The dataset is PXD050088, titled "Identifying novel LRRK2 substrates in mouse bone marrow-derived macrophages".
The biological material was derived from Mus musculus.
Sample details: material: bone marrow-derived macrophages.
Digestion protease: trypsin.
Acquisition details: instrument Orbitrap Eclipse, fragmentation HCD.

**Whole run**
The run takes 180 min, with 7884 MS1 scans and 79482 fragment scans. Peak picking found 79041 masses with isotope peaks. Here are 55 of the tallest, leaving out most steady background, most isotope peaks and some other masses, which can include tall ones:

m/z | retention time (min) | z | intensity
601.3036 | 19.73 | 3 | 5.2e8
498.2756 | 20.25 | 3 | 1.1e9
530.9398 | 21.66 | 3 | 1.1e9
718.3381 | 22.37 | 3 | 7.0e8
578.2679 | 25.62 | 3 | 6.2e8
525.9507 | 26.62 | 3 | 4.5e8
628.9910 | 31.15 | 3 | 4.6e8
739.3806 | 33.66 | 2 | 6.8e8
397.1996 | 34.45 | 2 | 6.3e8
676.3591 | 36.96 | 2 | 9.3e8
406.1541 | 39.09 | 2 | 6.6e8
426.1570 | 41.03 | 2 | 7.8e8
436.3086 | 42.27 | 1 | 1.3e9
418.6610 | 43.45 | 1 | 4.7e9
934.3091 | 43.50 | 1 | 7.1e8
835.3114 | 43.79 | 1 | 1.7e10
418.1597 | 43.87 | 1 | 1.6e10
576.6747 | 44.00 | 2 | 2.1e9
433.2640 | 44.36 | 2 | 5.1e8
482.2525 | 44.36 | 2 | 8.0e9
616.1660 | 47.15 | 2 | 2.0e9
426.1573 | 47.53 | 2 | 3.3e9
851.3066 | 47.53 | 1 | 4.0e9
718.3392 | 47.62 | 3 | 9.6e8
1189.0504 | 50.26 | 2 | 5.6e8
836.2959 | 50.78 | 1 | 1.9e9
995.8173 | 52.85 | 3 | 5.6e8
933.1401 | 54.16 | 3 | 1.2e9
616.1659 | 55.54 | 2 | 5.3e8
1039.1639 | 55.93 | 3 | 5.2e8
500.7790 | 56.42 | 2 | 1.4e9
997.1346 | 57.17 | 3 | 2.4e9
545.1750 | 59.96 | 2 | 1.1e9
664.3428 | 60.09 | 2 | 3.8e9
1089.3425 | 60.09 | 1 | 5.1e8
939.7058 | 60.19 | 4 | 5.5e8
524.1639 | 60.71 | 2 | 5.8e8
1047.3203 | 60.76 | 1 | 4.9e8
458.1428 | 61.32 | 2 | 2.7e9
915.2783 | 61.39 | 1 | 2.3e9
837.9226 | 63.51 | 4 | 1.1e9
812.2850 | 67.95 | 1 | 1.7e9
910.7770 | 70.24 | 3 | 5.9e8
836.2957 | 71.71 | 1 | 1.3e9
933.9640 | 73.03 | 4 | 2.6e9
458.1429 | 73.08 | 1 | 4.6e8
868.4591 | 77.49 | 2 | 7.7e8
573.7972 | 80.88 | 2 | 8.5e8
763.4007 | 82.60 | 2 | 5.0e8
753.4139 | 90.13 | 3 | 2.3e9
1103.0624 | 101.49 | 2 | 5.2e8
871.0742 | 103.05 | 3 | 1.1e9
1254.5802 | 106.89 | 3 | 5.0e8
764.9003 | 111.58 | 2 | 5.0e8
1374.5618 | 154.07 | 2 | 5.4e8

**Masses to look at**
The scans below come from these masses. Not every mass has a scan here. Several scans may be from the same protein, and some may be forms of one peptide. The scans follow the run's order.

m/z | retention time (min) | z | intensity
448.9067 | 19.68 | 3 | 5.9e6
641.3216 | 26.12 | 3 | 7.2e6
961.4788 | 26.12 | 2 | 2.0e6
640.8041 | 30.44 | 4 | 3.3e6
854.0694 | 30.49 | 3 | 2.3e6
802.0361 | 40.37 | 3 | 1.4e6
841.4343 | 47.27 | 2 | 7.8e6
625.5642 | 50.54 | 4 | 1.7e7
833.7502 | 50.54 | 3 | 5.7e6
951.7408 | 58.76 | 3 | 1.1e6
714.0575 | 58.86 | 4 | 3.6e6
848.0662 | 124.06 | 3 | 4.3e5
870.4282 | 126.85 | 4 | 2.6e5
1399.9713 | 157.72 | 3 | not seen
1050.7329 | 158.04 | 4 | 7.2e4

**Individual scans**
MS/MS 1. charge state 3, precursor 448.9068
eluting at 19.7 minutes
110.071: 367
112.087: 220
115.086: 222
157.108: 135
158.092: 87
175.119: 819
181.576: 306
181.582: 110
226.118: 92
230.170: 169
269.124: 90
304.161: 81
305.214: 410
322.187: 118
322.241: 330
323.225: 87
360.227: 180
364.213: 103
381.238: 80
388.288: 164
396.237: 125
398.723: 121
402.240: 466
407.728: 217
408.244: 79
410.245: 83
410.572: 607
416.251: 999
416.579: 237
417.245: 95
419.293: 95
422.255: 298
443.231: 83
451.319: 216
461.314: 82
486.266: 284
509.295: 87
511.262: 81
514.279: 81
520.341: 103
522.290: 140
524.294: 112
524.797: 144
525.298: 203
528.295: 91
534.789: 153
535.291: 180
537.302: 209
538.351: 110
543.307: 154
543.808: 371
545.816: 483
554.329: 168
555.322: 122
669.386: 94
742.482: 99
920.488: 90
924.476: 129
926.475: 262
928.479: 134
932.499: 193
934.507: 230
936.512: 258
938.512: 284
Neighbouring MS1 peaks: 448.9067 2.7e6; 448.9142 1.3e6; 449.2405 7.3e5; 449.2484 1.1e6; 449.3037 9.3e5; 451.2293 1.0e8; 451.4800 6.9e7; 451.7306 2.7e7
Candidates:
  (+304.21)-SRGRS(+79.97)LER - strong, 95%
Explained peaks:
| m/z | ion |
|---|---|
| 175.119 | y1 |
| 304.161 | y2 |
| 417.245 | y3 |
| 381.238 | b4²⁺ |
| 157.108 | y1-H2O |
| 158.092 | y1-NH3 |
| 486.266 | y4-H3PO4 |
| 416.251 | prec-H3PO4³⁺ |
| 443.231 | prec-NH3³⁺ |
| 112.087 | R-NH3 immonium |
| 305.214 | intact tag |

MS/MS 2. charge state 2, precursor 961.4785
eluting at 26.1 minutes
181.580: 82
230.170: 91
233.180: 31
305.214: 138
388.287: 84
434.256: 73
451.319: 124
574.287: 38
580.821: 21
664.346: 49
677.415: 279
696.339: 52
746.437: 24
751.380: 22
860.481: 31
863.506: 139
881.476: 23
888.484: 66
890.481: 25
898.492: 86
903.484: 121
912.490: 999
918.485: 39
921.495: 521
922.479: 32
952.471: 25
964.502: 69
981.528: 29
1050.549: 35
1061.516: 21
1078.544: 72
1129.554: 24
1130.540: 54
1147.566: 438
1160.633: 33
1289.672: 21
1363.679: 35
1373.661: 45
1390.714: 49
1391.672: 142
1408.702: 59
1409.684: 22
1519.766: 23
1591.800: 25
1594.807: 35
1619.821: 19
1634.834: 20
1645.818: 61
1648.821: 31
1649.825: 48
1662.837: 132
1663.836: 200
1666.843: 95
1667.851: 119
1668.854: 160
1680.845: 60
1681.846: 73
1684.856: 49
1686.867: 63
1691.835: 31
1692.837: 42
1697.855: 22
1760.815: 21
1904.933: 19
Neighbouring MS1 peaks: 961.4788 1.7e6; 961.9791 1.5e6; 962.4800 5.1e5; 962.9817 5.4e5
Candidates:
  (+304.21)-ETESGRNS(+79.97)PEK(+304.21) - very strong, 99%
Explained peaks:
| m/z | ion |
|---|---|
| 451.319 | y1 |
| 677.415 | y3 |
| 434.256 | b1 |
| 664.346 | b3 |
| 751.380 | b4 |
| 964.502 | b6 |
| 1078.544 | b7 |
| 746.437 | y4-H3PO4 |
| 860.481 | y5-H3PO4 |
| 1160.633 | y8-H3PO4 |
| 580.821 | y8-H3PO4²⁺ |
| 1289.672 | y9-H3PO4 |
| 1390.714 | y10-H3PO4 |
| 1061.516 | b7-NH3 |
| 1147.566 | b8-H3PO4 |
| 574.287 | b8-H3PO4²⁺ |
| 1373.661 | b10-H3PO4 |
| 1050.549 | a7 |
| 912.490 | prec-H3PO4²⁺ |
| 952.471 | prec-H2O²⁺ |
| 305.214 | intact tag |

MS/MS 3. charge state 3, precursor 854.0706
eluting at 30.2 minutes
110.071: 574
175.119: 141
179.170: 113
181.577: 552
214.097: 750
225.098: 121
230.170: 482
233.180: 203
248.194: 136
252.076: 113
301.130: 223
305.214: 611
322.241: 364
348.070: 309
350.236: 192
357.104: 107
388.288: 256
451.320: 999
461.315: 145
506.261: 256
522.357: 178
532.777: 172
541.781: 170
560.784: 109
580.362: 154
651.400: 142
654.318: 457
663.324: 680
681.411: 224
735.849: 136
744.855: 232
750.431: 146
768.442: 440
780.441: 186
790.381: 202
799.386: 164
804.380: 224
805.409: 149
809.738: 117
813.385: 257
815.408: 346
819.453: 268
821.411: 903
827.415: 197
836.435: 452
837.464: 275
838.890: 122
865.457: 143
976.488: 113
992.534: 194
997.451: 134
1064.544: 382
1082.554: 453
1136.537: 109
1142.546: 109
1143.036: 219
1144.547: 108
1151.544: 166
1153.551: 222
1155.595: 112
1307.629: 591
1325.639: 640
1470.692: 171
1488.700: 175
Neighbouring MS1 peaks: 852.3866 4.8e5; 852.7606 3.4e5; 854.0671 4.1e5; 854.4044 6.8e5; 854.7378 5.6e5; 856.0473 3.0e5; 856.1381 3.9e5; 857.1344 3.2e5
Candidates:
  (+304.21)-RQQYSDQDYHS(+79.97)STEK(+304.21) - moderate, 80%
  (+304.21)-RQQYSDQDYHSS(+79.97)TEK(+304.21) - very weak, 15%
Explained peaks (top candidate):
| m/z | ion |
|---|---|
| 451.320 | y1 |
| 580.362 | y2 |
| 681.411 | y3 |
| 768.442 | y4 |
| 461.315 | b1 |
| 1082.554 | b6 |
| 541.781 | b6²⁺ |
| 1325.639 | b8 |
| 663.324 | b8²⁺ |
| 1488.700 | b9 |
| 744.855 | b9²⁺ |
| 813.385 | b10²⁺ |
| 750.431 | y4-H2O |
| 837.464 | y5-H3PO4 |
| 1064.544 | b6-H2O |
| 532.777 | b6-H2O²⁺ |
| 1307.629 | b8-H2O |
| 654.318 | b8-H2O²⁺ |
| 1470.692 | b9-H2O |
| 735.849 | b9-H2O²⁺ |
| 804.380 | b10-H2O²⁺ |
| 821.411 | prec-H3PO4³⁺ |
| 301.130 | int(YH) |
| 110.071 | H immonium |
| 305.214 | intact tag |

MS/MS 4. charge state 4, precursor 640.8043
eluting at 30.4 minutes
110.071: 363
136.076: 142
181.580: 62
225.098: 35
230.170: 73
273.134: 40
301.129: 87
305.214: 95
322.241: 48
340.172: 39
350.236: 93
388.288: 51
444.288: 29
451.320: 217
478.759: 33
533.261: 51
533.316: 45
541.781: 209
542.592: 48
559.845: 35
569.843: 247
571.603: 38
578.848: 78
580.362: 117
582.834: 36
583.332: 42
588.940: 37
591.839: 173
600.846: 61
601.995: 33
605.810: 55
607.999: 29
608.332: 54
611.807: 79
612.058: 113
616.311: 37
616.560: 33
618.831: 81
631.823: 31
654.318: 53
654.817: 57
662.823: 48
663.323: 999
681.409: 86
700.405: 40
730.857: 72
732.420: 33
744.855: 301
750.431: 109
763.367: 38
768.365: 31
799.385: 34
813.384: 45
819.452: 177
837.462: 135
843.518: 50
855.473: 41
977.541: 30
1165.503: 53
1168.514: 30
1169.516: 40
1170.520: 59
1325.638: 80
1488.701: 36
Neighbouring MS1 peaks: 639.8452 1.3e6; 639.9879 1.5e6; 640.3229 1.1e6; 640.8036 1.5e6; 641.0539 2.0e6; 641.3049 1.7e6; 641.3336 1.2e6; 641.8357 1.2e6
Candidates:
  (+304.21)-RQQYSDQDYHSS(+79.97)TEK(+304.21) - moderate, 80%
  (+304.21)-RQQYSDQDYHS(+79.97)STEK(+304.21) - very weak, 15%
Explained peaks (top candidate):
| m/z | ion |
|---|---|
| 451.320 | y1 |
| 580.362 | y2 |
| 681.409 | y3 |
| 541.781 | b6²⁺ |
| 605.810 | b7²⁺ |
| 1325.638 | b8 |
| 663.323 | b8²⁺ |
| 1488.701 | b9 |
| 744.855 | b9²⁺ |
| 813.384 | b10²⁺ |
| 542.592 | b10³⁺ |
| 571.603 | b11³⁺ |
| 750.431 | y4-H3PO4 |
| 837.462 | y5-H3PO4 |
| 700.405 | b3-NH3 |
| 654.318 | b8-H2O²⁺ |
| 654.817 | b8-NH3²⁺ |
| 616.311 | prec-H3PO4⁴⁺ |
| 225.098 | int(HS) |
| 273.134 | int(YH-CO) |
| 301.129 | int(YH) |
| 110.071 | H immonium |
| 136.076 | Y immonium |
| 305.214 | intact tag |
| 616.560 | prec-H3PO4⁴⁺ isotope |

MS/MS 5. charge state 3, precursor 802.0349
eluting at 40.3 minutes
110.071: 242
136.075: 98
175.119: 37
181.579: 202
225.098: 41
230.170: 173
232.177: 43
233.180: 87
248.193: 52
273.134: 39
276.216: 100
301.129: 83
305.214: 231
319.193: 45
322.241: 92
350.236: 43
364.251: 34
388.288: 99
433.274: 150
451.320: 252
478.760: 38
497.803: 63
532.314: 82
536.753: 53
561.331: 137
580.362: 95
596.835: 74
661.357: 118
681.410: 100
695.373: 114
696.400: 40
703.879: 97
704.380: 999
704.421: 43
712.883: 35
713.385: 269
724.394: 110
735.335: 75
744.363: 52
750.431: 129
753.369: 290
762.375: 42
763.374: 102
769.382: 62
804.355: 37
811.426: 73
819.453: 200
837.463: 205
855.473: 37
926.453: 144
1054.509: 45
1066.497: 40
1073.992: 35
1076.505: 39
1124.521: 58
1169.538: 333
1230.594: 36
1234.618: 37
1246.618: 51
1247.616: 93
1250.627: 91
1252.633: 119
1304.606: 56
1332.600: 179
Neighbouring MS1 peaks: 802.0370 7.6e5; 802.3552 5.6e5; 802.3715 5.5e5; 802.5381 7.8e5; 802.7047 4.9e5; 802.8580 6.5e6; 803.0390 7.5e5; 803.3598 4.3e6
Candidates:
  (+304.21)-QQYSDQDYHSS(+79.97)TEK(+304.21) - strong, 85%
  (+304.21)-QQYSDQDYHS(+79.97)STEK(+304.21) - very weak, 10%
Explained peaks (top candidate):
| m/z | ion |
|---|---|
| 451.320 | y1 |
| 580.362 | y2 |
| 681.410 | y3 |
| 536.753 | y6²⁺ |
| 433.274 | b1 |
| 561.331 | b2 |
| 724.394 | b3 |
| 811.426 | b4 |
| 926.453 | b5 |
| 1054.509 | b6 |
| 1169.538 | b7 |
| 1332.600 | b8 |
| 735.335 | b9²⁺ |
| 750.431 | y4-H3PO4 |
| 837.463 | y5-H3PO4 |
| 696.400 | a3 |
| 1304.606 | a8 |
| 769.382 | prec-H3PO4³⁺ |
| 110.071 | H immonium |
| 136.075 | Y immonium |
| 305.214 | intact tag |

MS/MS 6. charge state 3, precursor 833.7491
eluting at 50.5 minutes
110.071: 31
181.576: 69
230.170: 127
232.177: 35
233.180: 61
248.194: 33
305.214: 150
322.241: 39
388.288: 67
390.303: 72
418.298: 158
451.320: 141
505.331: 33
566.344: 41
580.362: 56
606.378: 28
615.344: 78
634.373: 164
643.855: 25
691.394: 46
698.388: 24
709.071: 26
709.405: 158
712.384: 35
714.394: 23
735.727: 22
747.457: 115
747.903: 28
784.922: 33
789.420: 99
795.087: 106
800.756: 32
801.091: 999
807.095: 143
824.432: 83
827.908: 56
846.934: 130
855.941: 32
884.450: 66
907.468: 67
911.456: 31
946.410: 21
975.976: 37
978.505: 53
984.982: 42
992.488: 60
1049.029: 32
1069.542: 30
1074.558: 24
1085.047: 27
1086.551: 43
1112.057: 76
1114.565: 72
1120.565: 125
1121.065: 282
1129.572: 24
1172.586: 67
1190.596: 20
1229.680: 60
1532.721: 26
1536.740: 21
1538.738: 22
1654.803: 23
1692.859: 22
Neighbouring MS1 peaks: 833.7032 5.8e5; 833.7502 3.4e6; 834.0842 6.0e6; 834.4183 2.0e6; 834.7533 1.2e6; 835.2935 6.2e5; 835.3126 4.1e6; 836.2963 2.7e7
Candidates:
  (+304.21)-ISEIPNRDGHAT(+79.97)DEEK(+304.21) - very strong, 99%
Explained peaks:
| m/z | ion |
|---|---|
| 451.320 | y1 |
| 580.362 | y2 |
| 709.405 | y3 |
| 824.432 | y4 |
| 418.298 | b1 |
| 505.331 | b2 |
| 634.373 | b3 |
| 747.457 | b4 |
| 1229.680 | b8 |
| 615.344 | b8²⁺ |
| 643.855 | b9²⁺ |
| 712.384 | b10²⁺ |
| 747.903 | b11²⁺ |
| 691.394 | y3-H2O |
| 907.468 | y5-H3PO4 |
| 978.505 | y6-H3PO4 |
| 1172.586 | y8-H3PO4 |
| 1654.803 | y12-H3PO4 |
| 827.908 | y12-H3PO4²⁺ |
| 884.450 | y13-H3PO4²⁺ |
| 992.488 | y15-H3PO4²⁺ |
| 789.420 | b12-H3PO4²⁺ |
| 1692.859 | b13-H3PO4 |
| 846.934 | b13-H3PO4²⁺ |
| 911.456 | b14-H3PO4²⁺ |
| 975.976 | b15-H3PO4²⁺ |
| 390.303 | a1 |
| 606.378 | a3 |
| 801.091 | prec-H3PO4³⁺ |
| 110.071 | H immonium |
| 305.214 | intact tag |

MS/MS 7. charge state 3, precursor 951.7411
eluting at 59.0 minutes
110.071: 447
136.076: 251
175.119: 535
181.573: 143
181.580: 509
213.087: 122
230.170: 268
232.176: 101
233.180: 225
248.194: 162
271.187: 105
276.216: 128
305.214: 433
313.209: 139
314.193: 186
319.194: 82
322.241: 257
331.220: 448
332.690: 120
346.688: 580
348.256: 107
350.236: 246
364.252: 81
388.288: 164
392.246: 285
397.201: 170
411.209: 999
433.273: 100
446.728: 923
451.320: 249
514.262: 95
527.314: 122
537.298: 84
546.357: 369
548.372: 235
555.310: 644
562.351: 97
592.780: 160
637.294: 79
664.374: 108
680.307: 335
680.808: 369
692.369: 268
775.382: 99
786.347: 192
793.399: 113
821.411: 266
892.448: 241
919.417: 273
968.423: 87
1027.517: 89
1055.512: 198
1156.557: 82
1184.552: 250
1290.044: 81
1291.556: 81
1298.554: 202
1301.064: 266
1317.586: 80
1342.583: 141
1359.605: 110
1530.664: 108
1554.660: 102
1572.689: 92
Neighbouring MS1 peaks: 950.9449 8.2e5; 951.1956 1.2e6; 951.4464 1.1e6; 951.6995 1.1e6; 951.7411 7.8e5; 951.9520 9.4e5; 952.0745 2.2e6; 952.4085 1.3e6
Candidates:
  (+304.21)-SYHEAYEPDYGGGYS(+79.97)PSYDRR - strong, 95%
Explained peaks:
| m/z | ion |
|---|---|
| 175.119 | y1 |
| 331.220 | y2 |
| 793.399 | y6 |
| 397.201 | y6²⁺ |
| 392.246 | b1 |
| 555.310 | b2 |
| 692.369 | b3 |
| 346.688 | b3²⁺ |
| 821.411 | b4 |
| 411.209 | b4²⁺ |
| 892.448 | b5 |
| 446.728 | b5²⁺ |
| 1055.512 | b6 |
| 1184.552 | b7 |
| 592.780 | b7²⁺ |
| 313.209 | y2-H2O |
| 314.193 | y2-NH3 |
| 775.382 | y6-H2O |
| 1359.605 | y12-H3PO4 |
| 680.307 | y12-H3PO4²⁺ |
| 786.347 | y14-H3PO4²⁺ |
| 537.298 | b2-H2O |
| 364.252 | a1 |
| 527.314 | a2 |
| 664.374 | a3 |
| 1027.517 | a6 |
| 1156.557 | a7 |
| 213.087 | int(PD) |
| 110.071 | H immonium |
| 136.076 | Y immonium |
| 305.214 | intact tag |
| 680.808 | y12-H3PO4²⁺ isotope |

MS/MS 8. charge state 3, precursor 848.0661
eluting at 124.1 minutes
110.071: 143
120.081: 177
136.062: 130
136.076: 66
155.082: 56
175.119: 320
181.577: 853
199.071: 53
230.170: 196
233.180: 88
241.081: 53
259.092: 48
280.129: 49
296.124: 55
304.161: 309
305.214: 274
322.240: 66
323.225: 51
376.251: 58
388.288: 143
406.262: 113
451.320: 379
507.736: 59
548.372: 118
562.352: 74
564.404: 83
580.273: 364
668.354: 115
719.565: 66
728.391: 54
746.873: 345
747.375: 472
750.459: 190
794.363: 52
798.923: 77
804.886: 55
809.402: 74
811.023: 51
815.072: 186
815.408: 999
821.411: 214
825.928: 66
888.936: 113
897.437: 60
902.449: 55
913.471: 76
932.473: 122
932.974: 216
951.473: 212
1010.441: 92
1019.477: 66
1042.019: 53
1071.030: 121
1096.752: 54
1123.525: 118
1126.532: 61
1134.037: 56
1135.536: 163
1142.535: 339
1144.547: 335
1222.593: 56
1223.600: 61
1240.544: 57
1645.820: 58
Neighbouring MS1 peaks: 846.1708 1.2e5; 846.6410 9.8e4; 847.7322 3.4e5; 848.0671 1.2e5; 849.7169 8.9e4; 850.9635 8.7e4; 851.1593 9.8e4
Candidates:
  (+304.21)-TFDS(+79.97)VDNRVLSEVDFEER selected as M+1 - very strong, 98%
Explained peaks:
| m/z | ion |
|---|---|
| 175.119 | y1 |
| 304.161 | y2 |
| 580.273 | y4 |
| 794.363 | y6 |
| 1010.441 | y8 |
| 1123.525 | y9 |
| 1222.593 | y10 |
| 746.873 | y12²⁺ |
| 406.262 | b1 |
| 668.354 | b3 |
| 1019.477 | y17-H3PO4²⁺ |
| 951.473 | b6-H3PO4 |
| 932.473 | b14-H3PO4²⁺ |
| 815.072 | prec-H3PO4³⁺ |
| 120.081 | F immonium |
| 305.214 | intact tag |
| 747.375 | y12²⁺ isotope |
| 815.408 | prec-H3PO4³⁺ isotope |
| 932.974 | b14-H3PO4²⁺ isotope |
| 1223.600 | y10 isotope |

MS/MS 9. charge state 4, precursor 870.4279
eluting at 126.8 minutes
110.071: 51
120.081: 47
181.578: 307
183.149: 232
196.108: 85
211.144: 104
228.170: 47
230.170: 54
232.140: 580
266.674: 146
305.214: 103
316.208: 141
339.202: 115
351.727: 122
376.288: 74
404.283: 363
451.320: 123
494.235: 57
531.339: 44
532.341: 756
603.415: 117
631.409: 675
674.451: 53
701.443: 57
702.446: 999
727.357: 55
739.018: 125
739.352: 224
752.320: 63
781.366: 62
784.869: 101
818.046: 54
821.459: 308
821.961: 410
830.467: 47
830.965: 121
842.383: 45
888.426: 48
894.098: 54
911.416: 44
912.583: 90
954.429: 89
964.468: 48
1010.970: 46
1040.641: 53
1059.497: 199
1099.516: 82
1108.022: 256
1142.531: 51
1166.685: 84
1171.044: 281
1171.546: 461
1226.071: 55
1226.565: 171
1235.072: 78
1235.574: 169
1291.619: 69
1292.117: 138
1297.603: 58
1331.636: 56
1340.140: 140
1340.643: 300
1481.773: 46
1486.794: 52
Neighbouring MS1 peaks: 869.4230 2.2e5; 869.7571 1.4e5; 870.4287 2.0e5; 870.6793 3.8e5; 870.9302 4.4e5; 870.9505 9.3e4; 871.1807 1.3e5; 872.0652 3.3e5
Candidates:
  (+304.21)-VQVAPLQGS(+79.97)PPLSHDDRGFEVIEEFDGR - very strong, 99%
Explained peaks:
| m/z | ion |
|---|---|
| 232.140 | y2 |
| 494.235 | y4 |
| 752.320 | y6 |
| 964.468 | y8 |
| 1297.603 | y11 |
| 727.357 | y12²⁺ |
| 784.869 | y13²⁺ |
| 842.383 | y14²⁺ |
| 954.429 | y16²⁺ |
| 1010.970 | y17²⁺ |
| 1059.497 | y18²⁺ |
| 1108.022 | y19²⁺ |
| 739.018 | y19³⁺ |
| 404.283 | b1 |
| 532.341 | b2 |
| 631.409 | b3 |
| 702.446 | b4 |
| 912.583 | b6 |
| 1040.641 | b7 |
| 1099.516 | y19-NH3²⁺ |
| 1142.531 | y20-H3PO4²⁺ |
| 1171.044 | y21-H3PO4²⁺ |
| 1235.072 | y22-H3PO4²⁺ |
| 1291.619 | y23-H3PO4²⁺ |
| 1340.140 | y24-H3PO4²⁺ |
| 1166.685 | b9-H3PO4 |
| 376.288 | a1 |
| 603.415 | a3 |
| 674.451 | a4 |
| 183.149 | int(PL-CO) |
| 211.144 | int(PL) |
| 339.202 | int(PLQ) |
| 110.071 | H immonium |
| 120.081 | F immonium |
| 305.214 | intact tag |
| 739.352 | y19³⁺ isotope |
| 1171.546 | y21-H3PO4²⁺ isotope |
| 1235.574 | y22-H3PO4²⁺ isotope |
| 1292.117 | y23-H3PO4²⁺ isotope |
| 1340.643 | y24-H3PO4²⁺ isotope |

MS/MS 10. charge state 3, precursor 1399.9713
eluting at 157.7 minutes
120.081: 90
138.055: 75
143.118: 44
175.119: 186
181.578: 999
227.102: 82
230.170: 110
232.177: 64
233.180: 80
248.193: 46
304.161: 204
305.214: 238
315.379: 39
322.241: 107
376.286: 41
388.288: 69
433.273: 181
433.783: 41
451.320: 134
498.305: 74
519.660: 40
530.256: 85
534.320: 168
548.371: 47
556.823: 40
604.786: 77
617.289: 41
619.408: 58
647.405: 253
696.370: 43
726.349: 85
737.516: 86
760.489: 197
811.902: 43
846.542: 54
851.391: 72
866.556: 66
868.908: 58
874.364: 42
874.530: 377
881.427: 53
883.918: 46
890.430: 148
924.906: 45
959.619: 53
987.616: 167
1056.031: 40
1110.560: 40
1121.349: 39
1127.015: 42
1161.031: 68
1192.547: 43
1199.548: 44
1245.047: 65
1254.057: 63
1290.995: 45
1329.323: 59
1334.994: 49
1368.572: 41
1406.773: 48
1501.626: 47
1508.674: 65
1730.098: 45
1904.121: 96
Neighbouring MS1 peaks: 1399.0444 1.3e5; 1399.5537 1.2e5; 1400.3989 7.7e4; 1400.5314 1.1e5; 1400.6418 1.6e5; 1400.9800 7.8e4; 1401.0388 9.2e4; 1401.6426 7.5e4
Candidates:
  (+304.21)-QTLINIPALNDS(+79.97)DS(+79.97)EVEDISEIESNRSFSPEER - moderate, 75%
  (+304.21)-QTLINIPALNDS(+79.97)DSEVEDIS(+79.97)EIESNRSFSPEER - very weak, 10%
Explained peaks (top candidate):
| m/z | ion |
|---|---|
| 175.119 | y1 |
| 304.161 | y2 |
| 530.256 | y4 |
| 617.289 | y5 |
| 851.391 | y7 |
| 604.786 | y10²⁺ |
| 890.430 | y15²⁺ |
| 433.273 | b1 |
| 534.320 | b2 |
| 647.405 | b3 |
| 760.489 | b4 |
| 874.530 | b5 |
| 987.616 | b6 |
| 881.427 | y15-H2O²⁺ |
| 1161.031 | y20-H3PO4²⁺ |
| 619.408 | a3 |
| 846.542 | a5 |
| 959.619 | a6 |
| 120.081 | F immonium |
| 305.214 | intact tag |

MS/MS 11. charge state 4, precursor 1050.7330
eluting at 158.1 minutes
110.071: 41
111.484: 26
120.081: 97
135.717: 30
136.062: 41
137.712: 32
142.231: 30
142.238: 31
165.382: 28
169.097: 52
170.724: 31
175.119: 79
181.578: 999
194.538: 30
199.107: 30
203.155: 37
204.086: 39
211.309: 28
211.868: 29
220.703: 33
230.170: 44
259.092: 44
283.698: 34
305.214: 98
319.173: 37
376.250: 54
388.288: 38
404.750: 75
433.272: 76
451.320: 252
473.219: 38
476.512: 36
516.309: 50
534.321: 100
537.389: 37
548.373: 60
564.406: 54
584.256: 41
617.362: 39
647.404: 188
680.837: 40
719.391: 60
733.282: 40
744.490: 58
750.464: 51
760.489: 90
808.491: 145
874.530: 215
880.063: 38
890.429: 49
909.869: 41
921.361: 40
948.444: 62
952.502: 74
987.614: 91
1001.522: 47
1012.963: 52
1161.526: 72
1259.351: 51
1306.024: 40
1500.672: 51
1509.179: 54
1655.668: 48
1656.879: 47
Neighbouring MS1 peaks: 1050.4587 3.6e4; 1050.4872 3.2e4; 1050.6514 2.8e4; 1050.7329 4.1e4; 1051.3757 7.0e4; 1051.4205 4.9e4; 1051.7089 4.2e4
Candidates:
  (+304.21)-QTLINIPALNDS(+79.97)DS(+79.97)EVEDISEIESNRSFSPEER selected as M+2 - weak, 55%
  (+304.21)-QTLINIPALNDSDSEVEDISEIESNRS(+79.97)FS(+79.97)PEER selected as M+2 - very weak, 5%
Explained peaks (top candidate):
| m/z | ion |
|---|---|
| 175.119 | y1 |
| 890.429 | y15²⁺ |
| 433.272 | b1 |
| 534.321 | b2 |
| 647.404 | b3 |
| 760.489 | b4 |
| 874.530 | b5 |
| 987.614 | b6 |
| 516.309 | b2-H2O |
| 120.081 | F immonium |
| 305.214 | intact tag |

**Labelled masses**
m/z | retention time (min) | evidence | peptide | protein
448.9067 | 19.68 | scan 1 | (+304.21)-SRGRS(+79.97)LER | Tjp2
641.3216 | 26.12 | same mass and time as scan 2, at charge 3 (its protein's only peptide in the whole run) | (+304.21)-ETESGRNS(+79.97)PEK(+304.21) | Tbc1d8b (rests on one peptide)
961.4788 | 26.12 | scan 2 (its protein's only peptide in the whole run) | (+304.21)-ETESGRNS(+79.97)PEK(+304.21) | Tbc1d8b (rests on one peptide)
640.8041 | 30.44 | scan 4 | (+304.21)-RQQYSDQDYHSS(+79.97)TEK(+304.21) (site uncertain) | Tjp2
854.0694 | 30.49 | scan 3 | (+304.21)-RQQYSDQDYHS(+79.97)STEK(+304.21) (site uncertain) | Tjp2
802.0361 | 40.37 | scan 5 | (+304.21)-QQYSDQDYHSS(+79.97)TEK(+304.21) (site uncertain) | Tjp2
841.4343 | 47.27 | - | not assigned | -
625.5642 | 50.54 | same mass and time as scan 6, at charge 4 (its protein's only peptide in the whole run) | (+304.21)-ISEIPNRDGHAT(+79.97)DEEK(+304.21) | Tacc1 (rests on one peptide)
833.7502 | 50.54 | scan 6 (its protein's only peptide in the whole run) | (+304.21)-ISEIPNRDGHAT(+79.97)DEEK(+304.21) | Tacc1 (rests on one peptide)
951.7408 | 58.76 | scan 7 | (+304.21)-SYHEAYEPDYGGGYS(+79.97)PSYDRR | Tjp2
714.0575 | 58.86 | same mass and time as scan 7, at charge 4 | (+304.21)-SYHEAYEPDYGGGYS(+79.97)PSYDRR | Tjp2
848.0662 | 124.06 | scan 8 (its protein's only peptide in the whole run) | (+304.21)-TFDS(+79.97)VDNRVLSEVDFEER selected as M+1 | Cic (rests on one peptide)
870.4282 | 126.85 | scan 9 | (+304.21)-VQVAPLQGS(+79.97)PPLSHDDRGFEVIEEFDGR | Tjp2
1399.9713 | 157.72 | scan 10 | (+304.21)-QTLINIPALNDS(+79.97)DS(+79.97)EVEDISEIESNRSFSPEER (site uncertain) | Tjp2
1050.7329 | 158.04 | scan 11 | (+304.21)-QTLINIPALNDS(+79.97)DS(+79.97)EVEDISEIESNRSFSPEER selected as M+2 (uncertain) | Tjp2, if the peptide is right

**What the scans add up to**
- Scans 1, 3, 4, 5, 7, 9 and 10: 6 peptides of Tight junction protein 2 (Tjp2, Q9Z0U1). These scans cover residues 99-126, 169-176, 225-245 and 367-414 of its 1167 residues. Scan 11 may belong here too.